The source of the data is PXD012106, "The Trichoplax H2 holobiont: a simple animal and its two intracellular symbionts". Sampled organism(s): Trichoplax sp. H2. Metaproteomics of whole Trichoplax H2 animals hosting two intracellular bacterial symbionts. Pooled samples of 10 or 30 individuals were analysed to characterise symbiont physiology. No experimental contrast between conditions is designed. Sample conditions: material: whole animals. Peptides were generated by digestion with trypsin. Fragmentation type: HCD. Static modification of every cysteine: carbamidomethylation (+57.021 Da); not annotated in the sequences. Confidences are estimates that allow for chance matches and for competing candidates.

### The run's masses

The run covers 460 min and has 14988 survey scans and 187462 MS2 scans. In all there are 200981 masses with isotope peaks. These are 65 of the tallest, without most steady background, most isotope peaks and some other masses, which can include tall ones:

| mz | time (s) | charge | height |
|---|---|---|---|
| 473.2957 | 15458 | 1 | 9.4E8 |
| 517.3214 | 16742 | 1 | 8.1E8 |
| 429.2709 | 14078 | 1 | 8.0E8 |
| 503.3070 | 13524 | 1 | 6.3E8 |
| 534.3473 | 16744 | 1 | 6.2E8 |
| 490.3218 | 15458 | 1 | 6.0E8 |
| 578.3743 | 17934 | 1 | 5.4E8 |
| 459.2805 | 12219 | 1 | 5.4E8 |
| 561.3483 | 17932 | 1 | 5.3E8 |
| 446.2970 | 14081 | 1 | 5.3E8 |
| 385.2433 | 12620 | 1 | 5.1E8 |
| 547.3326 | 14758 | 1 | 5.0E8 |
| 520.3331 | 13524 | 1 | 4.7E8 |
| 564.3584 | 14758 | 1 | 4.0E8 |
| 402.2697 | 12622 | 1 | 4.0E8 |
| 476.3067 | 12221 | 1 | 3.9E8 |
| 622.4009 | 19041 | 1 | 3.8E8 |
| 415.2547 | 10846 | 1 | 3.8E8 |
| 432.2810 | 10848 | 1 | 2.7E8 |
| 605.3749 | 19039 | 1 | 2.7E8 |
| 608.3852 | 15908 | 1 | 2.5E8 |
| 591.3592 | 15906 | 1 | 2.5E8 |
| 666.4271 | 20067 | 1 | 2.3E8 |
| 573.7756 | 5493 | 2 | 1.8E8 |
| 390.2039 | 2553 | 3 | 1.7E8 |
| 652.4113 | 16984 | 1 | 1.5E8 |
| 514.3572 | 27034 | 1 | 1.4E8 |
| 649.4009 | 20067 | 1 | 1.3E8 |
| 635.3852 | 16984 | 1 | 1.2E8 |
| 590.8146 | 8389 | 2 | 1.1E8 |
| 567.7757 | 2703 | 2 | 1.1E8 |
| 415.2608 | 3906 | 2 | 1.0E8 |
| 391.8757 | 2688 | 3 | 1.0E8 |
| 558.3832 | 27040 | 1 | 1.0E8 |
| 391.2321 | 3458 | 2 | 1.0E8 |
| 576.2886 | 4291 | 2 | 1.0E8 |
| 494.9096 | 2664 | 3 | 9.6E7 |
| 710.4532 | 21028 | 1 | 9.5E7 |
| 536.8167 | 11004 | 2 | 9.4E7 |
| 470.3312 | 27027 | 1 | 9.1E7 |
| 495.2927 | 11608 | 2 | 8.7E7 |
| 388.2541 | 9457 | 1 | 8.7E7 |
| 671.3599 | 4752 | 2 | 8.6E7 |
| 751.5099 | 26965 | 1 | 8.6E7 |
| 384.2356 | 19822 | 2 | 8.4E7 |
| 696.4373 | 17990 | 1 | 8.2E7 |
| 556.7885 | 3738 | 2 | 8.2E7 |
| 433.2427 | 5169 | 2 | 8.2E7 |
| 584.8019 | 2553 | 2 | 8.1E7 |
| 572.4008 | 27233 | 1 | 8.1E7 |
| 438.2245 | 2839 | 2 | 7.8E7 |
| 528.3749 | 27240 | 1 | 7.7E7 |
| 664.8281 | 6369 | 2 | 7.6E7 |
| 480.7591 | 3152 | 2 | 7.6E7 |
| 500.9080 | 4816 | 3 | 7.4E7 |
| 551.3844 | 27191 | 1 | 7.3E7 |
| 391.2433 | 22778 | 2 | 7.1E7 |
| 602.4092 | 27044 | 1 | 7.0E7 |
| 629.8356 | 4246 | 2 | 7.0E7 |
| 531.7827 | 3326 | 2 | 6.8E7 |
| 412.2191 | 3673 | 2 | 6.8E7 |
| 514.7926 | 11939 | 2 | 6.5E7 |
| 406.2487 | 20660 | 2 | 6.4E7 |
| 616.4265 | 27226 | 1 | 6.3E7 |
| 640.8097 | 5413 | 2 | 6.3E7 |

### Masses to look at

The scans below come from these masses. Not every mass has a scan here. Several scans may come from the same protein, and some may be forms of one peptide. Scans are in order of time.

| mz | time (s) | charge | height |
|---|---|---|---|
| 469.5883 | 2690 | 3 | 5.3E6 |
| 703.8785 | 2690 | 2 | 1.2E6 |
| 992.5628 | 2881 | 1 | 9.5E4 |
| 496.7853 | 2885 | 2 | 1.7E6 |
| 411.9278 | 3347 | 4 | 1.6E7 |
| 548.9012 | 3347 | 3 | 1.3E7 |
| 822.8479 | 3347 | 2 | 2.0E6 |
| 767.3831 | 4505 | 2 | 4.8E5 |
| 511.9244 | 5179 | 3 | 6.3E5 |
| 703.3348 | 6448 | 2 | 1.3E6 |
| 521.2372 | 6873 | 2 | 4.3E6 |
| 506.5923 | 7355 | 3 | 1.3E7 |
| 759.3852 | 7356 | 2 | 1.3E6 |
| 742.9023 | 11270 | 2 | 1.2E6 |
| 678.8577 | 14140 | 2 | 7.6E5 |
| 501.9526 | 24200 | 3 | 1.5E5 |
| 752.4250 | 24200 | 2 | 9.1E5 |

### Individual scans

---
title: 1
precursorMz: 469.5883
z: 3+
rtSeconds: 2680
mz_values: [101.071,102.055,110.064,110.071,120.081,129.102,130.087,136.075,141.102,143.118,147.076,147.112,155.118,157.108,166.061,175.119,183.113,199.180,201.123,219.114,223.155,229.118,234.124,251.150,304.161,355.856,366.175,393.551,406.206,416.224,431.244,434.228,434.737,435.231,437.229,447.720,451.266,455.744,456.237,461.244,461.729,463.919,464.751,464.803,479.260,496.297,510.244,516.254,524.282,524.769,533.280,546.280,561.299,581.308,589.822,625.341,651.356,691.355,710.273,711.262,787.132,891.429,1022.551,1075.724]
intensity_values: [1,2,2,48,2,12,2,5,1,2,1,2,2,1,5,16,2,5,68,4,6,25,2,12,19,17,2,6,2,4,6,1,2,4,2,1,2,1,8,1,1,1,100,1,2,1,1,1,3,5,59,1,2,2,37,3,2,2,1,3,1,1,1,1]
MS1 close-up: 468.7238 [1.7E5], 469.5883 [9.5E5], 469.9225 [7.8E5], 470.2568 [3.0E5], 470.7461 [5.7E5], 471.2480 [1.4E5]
Possible identities:
1. DLLHPNRKEER - near certain
Marked peaks: y7(2+) (464.751), a2 (201.123), y8(2+) (533.280), Imm-H (110.071), y9(2+) (589.822), b2 (229.118), y2 (304.161), y8(3+) (355.856), y1 (175.119), internal LH (251.150), y7-NH3(2+) (456.237), internal LH-CO (223.155), y10(3+) (431.244), y9(3+) (393.551), y8-NH3(2+) (524.769), y6(2+) (416.224), internal PNRKE (625.341), y4 (561.299), Imm-E (102.055), a4 (451.266), b4 (479.260), y9-NH3(2+) (581.308), y7-H2O(2+) (455.744), y1-H2O (157.108), internal PNRK (496.297)

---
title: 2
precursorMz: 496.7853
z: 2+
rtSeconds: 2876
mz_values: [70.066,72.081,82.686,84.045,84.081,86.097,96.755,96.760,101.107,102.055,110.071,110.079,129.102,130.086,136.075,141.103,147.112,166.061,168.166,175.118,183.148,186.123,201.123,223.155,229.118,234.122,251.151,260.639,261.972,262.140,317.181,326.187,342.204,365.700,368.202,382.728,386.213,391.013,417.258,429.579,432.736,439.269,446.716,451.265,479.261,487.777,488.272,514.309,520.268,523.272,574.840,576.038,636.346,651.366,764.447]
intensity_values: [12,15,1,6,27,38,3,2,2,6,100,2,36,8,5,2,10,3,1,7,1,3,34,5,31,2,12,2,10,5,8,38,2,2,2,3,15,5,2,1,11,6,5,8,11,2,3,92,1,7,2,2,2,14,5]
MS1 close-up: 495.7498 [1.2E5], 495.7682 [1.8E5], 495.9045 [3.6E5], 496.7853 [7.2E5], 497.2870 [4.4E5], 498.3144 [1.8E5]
Relative to scan 1, the neutral mass is about 414.19 Da lighter. Recurring here: scan 1's b2 and b4. Moved by the same mass, divided by the ion's charge: that scan's y4 to 147.112 (y1 here), y8(2+) to 326.187 (y5(2+) here), y9(2+) to 382.728 (y6(2+) here).
Possible identities:
1. DLLHPNRK - near certain
Marked peaks: Imm-H (110.071), y4 (514.309), y5(2+) (326.187), Imm-L/I (86.097), y1-H2O (129.102), a2 (201.123), b2 (229.118), Imm-K-NH3 (84.081), y5 (651.366), Imm-P (70.066), internal LH (251.151), b4 (479.261), y1 (147.112), a4 (451.265), y1-NH3 (130.086), y7(2+) (439.269), internal LH-CO (223.155), y6 (764.447), parent-NH3(2+) (488.272), y6(2+) (382.728), y3 (417.258), parent-H2O(2+) (487.777), b3 (342.204), internal PNR (368.202), Imm-K (101.107)

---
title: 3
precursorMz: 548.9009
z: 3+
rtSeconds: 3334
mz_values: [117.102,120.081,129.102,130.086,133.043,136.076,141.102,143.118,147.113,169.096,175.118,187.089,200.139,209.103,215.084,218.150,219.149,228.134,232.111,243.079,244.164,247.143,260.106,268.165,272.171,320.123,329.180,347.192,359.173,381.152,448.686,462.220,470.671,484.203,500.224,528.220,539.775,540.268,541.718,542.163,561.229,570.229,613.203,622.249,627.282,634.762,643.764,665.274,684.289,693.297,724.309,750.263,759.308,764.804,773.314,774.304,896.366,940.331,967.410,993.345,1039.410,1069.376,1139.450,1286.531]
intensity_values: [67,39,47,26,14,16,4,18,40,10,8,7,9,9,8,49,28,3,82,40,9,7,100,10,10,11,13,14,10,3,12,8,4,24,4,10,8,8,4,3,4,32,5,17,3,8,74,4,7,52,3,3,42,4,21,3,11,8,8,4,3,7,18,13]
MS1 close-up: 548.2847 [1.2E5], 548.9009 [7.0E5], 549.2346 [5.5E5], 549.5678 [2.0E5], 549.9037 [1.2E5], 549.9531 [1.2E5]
Possible identities:
1. VCVFGDAHHCDEAK - near certain
Marked peaks: b2 (260.106), a2 (232.111), y11(2+) (643.764), y12(2+) (693.297), y2 (218.150), y1-H2O (129.102), y6 (759.308), y1 (147.113), Imm-F (120.081), y10(2+) (570.229), internal VF-CO (219.149), y1-NH3 (130.086), y8(2+) (484.203), y13(2+) (773.314), y10 (1139.450), y5 (622.249), y3 (347.192), Imm-C(cam) (133.043), y3-H2O (329.180), y11 (1286.531), y7(2+) (448.686), internal FGD (320.123), y7 (896.366), b3 (359.173), internal AH (209.103), y2-H2O (200.139), y8 (967.410), y4 (462.220), y11-H2O(2+) (634.762), y12-H2O(2+) (684.289), internal VF (247.143), y13-NH3(2+) (764.804), y9(2+) (541.718), y10-H2O(2+) (561.229), internal HCDE (542.163), internal GDAH (381.152)

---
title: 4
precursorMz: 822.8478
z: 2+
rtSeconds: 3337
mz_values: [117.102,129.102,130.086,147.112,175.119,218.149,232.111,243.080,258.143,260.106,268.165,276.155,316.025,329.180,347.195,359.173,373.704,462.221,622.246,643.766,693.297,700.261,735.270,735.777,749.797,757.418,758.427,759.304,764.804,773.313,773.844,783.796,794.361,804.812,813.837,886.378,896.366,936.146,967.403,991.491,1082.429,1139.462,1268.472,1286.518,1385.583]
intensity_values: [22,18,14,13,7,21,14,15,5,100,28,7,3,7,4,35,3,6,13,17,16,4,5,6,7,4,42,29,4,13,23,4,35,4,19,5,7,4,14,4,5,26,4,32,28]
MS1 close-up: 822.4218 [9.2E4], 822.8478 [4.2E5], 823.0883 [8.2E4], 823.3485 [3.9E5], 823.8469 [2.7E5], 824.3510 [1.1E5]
The same neutral mass as scan 3, at another charge and at about the same time. Shared peaks include that scan's y6, y7, y8, y10, y11, y11(2+), y12(2+) and y13(2+).
Possible identities:
1. VCVFGDAHHCDEAK - near certain
Marked peaks: b2 (260.106), b3 (359.173), y11 (1286.518), y6 (759.304), y12 (1385.583), y10 (1139.462), y2 (218.149), parent-H2O(2+) (813.837), y1-H2O (129.102), y11(2+) (643.766), y12(2+) (693.297), a2 (232.111), y8 (967.403), y1-NH3 (130.086), y1 (147.112), y13(2+) (773.313), y5 (622.246), y3-H2O (329.180), b13(2+) (749.797), y7 (896.366), y4 (462.221), y9 (1082.429), b8 (886.378), y13-NH3(2+) (764.804), y3 (347.195)

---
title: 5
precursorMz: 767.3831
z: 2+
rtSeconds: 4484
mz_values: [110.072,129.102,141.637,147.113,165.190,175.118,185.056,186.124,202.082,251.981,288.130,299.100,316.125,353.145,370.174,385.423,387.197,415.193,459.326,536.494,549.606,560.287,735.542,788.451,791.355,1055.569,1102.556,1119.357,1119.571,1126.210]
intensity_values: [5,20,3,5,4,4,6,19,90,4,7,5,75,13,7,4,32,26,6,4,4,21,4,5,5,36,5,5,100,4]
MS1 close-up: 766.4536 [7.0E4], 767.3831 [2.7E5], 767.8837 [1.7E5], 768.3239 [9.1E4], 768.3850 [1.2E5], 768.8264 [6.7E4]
Possible identities:
1. SNNVPSM[Oxidation]DVDALKK - very likely
Marked peaks: y10 (1119.571), b2 (202.082), b3 (316.125), y10-CH4SO (1055.569), a4 (387.197), b4 (415.193), y10(2+) (560.287), y1-H2O (129.102), a3 (288.130), y4 (459.326), b2-NH3 (185.056), b3-NH3 (299.100), y7 (788.451), y1 (147.113)

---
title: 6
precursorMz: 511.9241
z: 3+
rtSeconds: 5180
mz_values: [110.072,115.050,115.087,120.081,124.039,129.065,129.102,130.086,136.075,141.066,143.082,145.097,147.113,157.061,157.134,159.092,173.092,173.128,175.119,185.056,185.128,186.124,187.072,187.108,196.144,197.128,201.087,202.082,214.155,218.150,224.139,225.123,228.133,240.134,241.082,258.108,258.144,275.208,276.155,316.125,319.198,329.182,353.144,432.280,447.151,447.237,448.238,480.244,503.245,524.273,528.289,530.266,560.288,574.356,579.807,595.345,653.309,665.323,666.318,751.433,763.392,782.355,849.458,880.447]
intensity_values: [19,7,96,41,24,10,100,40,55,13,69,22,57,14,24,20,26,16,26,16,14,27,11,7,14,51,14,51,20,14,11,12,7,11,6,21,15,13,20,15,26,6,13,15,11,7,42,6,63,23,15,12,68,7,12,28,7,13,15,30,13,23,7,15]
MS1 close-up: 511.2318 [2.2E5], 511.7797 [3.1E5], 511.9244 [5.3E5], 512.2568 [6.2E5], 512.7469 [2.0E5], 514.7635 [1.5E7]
The same neutral mass as scan 5, in a different charge state, but 12 min later. The peaks in common include scan 5's b2, b3, y1 and y10(2+).
Possible identities:
1. SNNVPSM[Oxidation]DVDALKK - very likely
Marked peaks: y1-H2O (129.102), y10(2+) (560.288), y9-NH3(2+) (503.245), y1 (147.113), b2 (202.082), y1-NH3 (130.086), b2-NH3 (185.056), b3 (316.125), y10-CH4SO(2+) (528.289), y2 (275.208), internal PSM[Oxidation]D (447.151), y5 (574.356)

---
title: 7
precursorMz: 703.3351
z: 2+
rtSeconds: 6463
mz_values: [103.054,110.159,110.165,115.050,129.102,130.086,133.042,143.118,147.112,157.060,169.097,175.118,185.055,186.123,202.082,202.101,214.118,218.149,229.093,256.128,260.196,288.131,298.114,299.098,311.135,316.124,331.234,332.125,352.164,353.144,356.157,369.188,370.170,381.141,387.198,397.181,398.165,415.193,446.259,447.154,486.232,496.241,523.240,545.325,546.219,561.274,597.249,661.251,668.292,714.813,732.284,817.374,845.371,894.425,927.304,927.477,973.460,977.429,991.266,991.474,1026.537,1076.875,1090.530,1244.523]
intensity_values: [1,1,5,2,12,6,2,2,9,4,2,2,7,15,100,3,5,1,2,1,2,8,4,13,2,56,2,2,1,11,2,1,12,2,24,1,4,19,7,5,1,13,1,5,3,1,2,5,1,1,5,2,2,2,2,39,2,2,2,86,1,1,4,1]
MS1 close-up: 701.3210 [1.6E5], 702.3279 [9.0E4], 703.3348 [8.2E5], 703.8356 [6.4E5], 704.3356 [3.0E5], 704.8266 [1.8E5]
Against scan 6, the neutral mass is about 128.09 Da lighter. Recurring here: scan 6's b2, b3 and y1. Shifted by that mass, divided by the ion's charge: scan 6's y5 to 446.259 (y4 here), y10(2+) to 496.241 (y9(2+) here).
Possible identities:
1. SNNVPSM[Oxidation]DVDALK - near certain
Marked peaks: b2 (202.082), y9 (991.474), b3 (316.124), y9-CH4SO (927.477), a4 (387.198), b4 (415.193), internal NV-CO (186.123), b3-NH3 (299.098), y9(2+) (496.241), y1-H2O (129.102), y1 (147.112), a3 (288.131), b2-NH3 (185.055), y4 (446.259), y1-NH3 (130.086), y5 (545.325), internal NV (214.118), internal PSM[Oxidation]D (447.154), internal PSM[Oxidation]DVD (661.251), y10 (1090.530), b4-NH3 (398.165), b3-H2O (298.114), internal PSM[Oxidation]DV (546.219), y8 (894.425), y2 (260.196), y3 (331.234), y9-H2O (973.460), internal NN (229.093), internal PSM[Oxidation] (332.125), b4-H2O (397.181)

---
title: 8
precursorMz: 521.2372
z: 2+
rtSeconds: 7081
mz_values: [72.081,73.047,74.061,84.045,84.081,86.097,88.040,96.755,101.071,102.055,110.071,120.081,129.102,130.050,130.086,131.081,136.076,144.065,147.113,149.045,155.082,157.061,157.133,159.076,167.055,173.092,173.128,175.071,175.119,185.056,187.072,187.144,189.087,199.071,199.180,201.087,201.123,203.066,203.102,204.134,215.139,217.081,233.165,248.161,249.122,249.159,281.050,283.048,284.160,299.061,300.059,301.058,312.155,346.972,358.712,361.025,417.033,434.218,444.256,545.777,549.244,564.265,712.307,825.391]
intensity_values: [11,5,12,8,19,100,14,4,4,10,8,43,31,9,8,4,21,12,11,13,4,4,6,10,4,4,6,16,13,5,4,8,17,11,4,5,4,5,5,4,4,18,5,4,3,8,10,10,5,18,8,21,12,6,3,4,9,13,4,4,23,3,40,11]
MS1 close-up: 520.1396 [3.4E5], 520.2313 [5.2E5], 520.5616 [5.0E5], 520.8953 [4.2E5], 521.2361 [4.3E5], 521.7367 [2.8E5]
Possible identities:
1. DTLYDCVR - near certain
Marked peaks: Imm-L/I (86.097), y5 (712.307), y4 (549.244), Imm-Y (136.076), b2 (217.081), a2 (189.087), a1 (88.040), y3 (434.218), y1 (175.119), b3-H2O (312.155), Imm-T (74.061), b2-H2O (199.071), y6 (825.391), Imm-V (72.081), internal TL-CO (187.144), internal TL (215.139)

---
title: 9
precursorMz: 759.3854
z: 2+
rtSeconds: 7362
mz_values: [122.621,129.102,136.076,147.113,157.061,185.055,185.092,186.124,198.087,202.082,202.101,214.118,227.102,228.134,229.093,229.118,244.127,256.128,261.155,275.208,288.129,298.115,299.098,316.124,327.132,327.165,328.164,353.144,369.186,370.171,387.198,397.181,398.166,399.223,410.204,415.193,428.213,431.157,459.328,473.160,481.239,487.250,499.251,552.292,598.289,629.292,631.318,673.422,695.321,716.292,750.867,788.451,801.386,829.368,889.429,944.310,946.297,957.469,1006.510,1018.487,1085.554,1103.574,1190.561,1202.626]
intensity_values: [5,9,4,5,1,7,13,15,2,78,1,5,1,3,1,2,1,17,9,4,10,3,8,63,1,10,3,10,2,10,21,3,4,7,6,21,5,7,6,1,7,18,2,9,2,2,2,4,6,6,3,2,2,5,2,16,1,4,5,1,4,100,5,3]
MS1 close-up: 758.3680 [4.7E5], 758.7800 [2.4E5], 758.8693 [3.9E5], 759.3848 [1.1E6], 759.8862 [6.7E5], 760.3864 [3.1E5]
Compared with scan 6, the neutral mass is about 15.99 Da lighter. Recurring here: scan 6's b2, b3, y1 and y2. Shifted by that mass, divided by the ion's charge: scan 6's y10(2+) to 552.292.
Possible identities:
1. SNNVPSMDVDALKK - near certain
Marked peaks: y10 (1103.574), b2 (202.082), b3 (316.124), b4 (415.193), a4 (387.198), internal NV-CO (186.124), internal PS (185.092), a3 (288.129), y10(2+) (552.292), y1-H2O (129.102), b3-NH3 (299.098), internal VDAL (399.223), internal PSMD (431.157), b2-NH3 (185.055), y4 (459.328), y1 (147.113), internal NV (214.118), y10-H2O (1085.554), y6 (673.422), b4-NH3 (398.166), y2 (275.208), b3-H2O (298.115), parent-NH3(2+) (750.867), b4-H2O (397.181), internal NNV (328.164), y7 (788.451), internal NN (229.093)

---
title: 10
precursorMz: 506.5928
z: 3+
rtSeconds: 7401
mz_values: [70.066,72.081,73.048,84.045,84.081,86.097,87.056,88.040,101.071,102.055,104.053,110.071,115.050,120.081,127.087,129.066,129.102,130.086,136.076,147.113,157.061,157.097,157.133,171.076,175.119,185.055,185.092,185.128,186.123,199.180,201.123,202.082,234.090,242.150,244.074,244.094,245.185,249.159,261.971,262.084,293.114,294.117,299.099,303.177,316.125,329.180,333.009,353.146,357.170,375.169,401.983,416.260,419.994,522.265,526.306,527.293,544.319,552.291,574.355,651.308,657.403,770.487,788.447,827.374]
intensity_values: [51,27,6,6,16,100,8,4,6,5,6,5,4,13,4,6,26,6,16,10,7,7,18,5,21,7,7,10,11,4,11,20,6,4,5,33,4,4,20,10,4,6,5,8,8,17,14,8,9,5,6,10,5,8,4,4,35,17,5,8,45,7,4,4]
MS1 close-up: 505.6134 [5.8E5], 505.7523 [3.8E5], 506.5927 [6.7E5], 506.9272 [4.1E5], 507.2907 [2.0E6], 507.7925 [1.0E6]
The same neutral mass as scan 9, in a different charge state. Shared peaks include scan 9's b2, b3, y1, y7 and y10(2+).
Possible identities:
1. SNNVPSMDVDALKK - very likely
Marked peaks: Imm-L/I (86.097), Imm-P (70.066), Imm-V (72.081), y1-H2O (129.102), b2 (202.082), y10(2+) (552.291), Imm-K-NH3 (84.081), y1 (147.113), b3 (316.125), Imm-N (87.056), b2-NH3 (185.055), y1-NH3 (130.086), Imm-M (104.053), y5 (574.355), b3-NH3 (299.099), Imm-D (88.040), y7 (788.447)
Probable co-eluting peptide: AGDIIQLQR, 2+, precursor 507.29. Ions: b2 (129.066), y1 (175.119), b3 (244.094), y2 (303.177), y3 (416.260), y4 (544.319), y5 (657.403), y6 (770.487)

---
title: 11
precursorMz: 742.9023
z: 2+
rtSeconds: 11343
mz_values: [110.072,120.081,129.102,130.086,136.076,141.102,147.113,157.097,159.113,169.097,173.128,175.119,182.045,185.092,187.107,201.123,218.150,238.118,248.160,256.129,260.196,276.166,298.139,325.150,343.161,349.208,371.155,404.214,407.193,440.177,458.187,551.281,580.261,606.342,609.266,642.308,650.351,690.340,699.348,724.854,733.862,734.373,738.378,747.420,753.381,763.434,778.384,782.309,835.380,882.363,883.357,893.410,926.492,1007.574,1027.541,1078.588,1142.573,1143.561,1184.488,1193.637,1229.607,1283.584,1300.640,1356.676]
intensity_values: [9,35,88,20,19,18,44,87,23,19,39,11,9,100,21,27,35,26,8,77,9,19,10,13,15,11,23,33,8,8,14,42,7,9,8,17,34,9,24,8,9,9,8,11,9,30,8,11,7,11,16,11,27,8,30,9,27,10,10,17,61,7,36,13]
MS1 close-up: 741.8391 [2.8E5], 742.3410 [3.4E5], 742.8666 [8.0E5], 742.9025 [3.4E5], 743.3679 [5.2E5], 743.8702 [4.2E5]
Possible identities:
1. KYDAFIASESLIK - very likely
Marked peaks: y1-H2O (129.102), y1 (147.113), Imm-F (120.081), y1-NH3 (130.086), Imm-Y (136.076), y11 (1193.637), y7 (747.420), y2 (260.196), y9 (1007.574), b6 (738.378), b3 (407.193)
Probable co-eluting peptide: SPASDTYIVFGEAK, 2+, precursor 742.87. Ions: b2 (185.092), y2 (218.150), b3 (256.129), b4 (343.161), y4 (404.214), b5 (458.187), y5 (551.281), y6 (650.351), y7 (763.434), b8 (835.380), y8 (926.492), y9 (1027.541), y10 (1142.573), y11 (1229.607), y12 (1300.640)

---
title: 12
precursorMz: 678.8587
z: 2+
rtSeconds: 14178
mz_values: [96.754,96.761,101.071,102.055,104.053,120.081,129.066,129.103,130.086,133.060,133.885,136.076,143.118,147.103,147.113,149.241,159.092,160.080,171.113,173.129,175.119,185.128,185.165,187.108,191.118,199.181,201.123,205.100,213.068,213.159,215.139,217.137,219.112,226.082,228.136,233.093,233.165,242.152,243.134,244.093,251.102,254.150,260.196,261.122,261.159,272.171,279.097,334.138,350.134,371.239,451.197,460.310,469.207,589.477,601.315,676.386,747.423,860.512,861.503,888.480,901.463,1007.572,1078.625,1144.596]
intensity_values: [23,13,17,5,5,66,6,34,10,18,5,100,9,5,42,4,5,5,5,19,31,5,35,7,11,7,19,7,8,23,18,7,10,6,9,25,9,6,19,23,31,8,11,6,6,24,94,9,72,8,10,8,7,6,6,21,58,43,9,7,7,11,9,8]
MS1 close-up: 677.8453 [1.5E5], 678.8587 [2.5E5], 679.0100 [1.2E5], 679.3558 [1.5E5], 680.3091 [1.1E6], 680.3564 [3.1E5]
Compared with scan 11, this peptide measures about 128.09 Da lighter. Recurring here: that scan's y1, y2, y7 and y9.
Possible identities:
1. YDAFIASESLIK - near certain
Marked peaks: Imm-Y (136.076), b2 (279.097), b3 (350.134), Imm-F (120.081), y7 (747.423), y8 (860.512), y1 (147.113), y1-H2O (129.103), a2 (251.102), y6 (676.386), internal SL (201.123), internal SL-CO (173.129), y9 (1007.572), internal AF-CO (191.118), y2 (260.196), y1-NH3 (130.086), internal AF (219.112), internal FI-CO (233.165), internal DAF (334.138), y4 (460.310), internal FI (261.159), internal IA (185.128), Imm-E (102.055)

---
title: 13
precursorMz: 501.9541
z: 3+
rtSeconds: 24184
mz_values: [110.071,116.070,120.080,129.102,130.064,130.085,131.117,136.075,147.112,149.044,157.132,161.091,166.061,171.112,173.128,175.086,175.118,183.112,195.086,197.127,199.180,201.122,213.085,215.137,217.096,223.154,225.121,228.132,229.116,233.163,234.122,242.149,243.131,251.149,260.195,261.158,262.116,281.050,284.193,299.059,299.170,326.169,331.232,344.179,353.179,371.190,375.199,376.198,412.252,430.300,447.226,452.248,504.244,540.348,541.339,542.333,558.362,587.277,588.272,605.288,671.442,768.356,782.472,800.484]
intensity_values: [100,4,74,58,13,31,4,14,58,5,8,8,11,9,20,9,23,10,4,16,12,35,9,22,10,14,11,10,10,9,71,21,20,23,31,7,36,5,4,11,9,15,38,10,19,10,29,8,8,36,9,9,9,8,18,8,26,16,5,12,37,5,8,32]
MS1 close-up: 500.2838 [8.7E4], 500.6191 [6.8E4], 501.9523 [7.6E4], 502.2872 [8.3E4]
Possible identities:
1. NFLETVELQVALK - near certain
Marked peaks: Imm-F (120.080), a2 (234.122), y1 (147.112), y1-H2O (129.102), y3 (331.232), y6 (671.442), b2 (262.116), y4 (430.300), internal TV (201.122), y7 (800.484), y2 (260.195), y1-NH3 (130.085), b3 (375.199), y5 (558.362), internal LE-CO (215.137), internal LQ (242.149), internal LE (243.131), internal TV-CO (173.128), internal ELQ-H2O (353.179), b5-H2O (587.277), internal LET-H2O (326.169), b5 (605.288), internal LE-H2O (225.121), internal VE (229.116), internal ELQ (371.190), internal QV (228.132), internal LET (344.179), internal TV-H2O (183.112), internal FL-CO (233.163), b4 (504.244), internal QVA (299.170), internal VA (171.112), y7-H2O (782.472), internal LQVA (412.252), internal FL (261.158), internal VAL (284.193)

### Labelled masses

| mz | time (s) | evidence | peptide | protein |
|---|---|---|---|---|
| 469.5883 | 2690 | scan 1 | DLLHPNRKEER | 40S ribosomal protein S27 (B3RU20) |
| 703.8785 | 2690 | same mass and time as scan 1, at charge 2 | DLLHPNRKEER | 40S ribosomal protein S27 (B3RU20) |
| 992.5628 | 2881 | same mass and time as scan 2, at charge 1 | DLLHPNRK | 40S ribosomal protein S27 (B3RU20) |
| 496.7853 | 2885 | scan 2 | DLLHPNRK | 40S ribosomal protein S27 (B3RU20) |
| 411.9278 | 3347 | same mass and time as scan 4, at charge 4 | VCVFGDAHHCDEAK | Large ribosomal subunit protein uL1 (B3RRK5) |
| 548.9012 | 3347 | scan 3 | VCVFGDAHHCDEAK | Large ribosomal subunit protein uL1 (B3RRK5) |
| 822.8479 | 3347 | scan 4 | VCVFGDAHHCDEAK | Large ribosomal subunit protein uL1 (B3RRK5) |
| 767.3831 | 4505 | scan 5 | SNNVPSM[Oxidation]DVDALKK | Large ribosomal subunit protein uL1 (B3RRK5) |
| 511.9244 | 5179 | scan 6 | SNNVPSM[Oxidation]DVDALKK | Large ribosomal subunit protein uL1 (B3RRK5) |
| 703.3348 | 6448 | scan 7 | SNNVPSM[Oxidation]DVDALK | Large ribosomal subunit protein uL1 (B3RRK5) |
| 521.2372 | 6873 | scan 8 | DTLYDCVR | Large ribosomal subunit protein uL1 (B3RRK5) |
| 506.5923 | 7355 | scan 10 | SNNVPSMDVDALKK | Large ribosomal subunit protein uL1 (B3RRK5) |
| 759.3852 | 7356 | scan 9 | SNNVPSMDVDALKK | Large ribosomal subunit protein uL1 (B3RRK5) |
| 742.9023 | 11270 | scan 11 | KYDAFIASESLIK | Large ribosomal subunit protein uL1 (B3RRK5) |
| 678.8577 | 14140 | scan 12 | YDAFIASESLIK | Large ribosomal subunit protein uL1 (B3RRK5) |
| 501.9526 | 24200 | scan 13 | NFLETVELQVALK | Large ribosomal subunit protein uL1 (B3RRK5) |
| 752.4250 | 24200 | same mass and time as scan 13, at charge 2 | NFLETVELQVALK | Large ribosomal subunit protein uL1 (B3RRK5) |

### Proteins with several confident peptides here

- Scans 1 and 2: 2 peptides of 40S ribosomal protein S27 (TRIADDRAFT_37472, B3RU20, Trichoplax adhaerens). These scans cover residues 6-16 of its 84 residues.
- Scans 3, 4, 5, 6, 7, 8, 9, 10, 11, 12 and 13: 7 peptides of Large ribosomal subunit protein uL1 (TRIADDRAFT_63100, B3RRK5, Trichoplax adhaerens). These scans cover residues 7-14, 26-38, 64-91 and 105-117 of its 216 residues.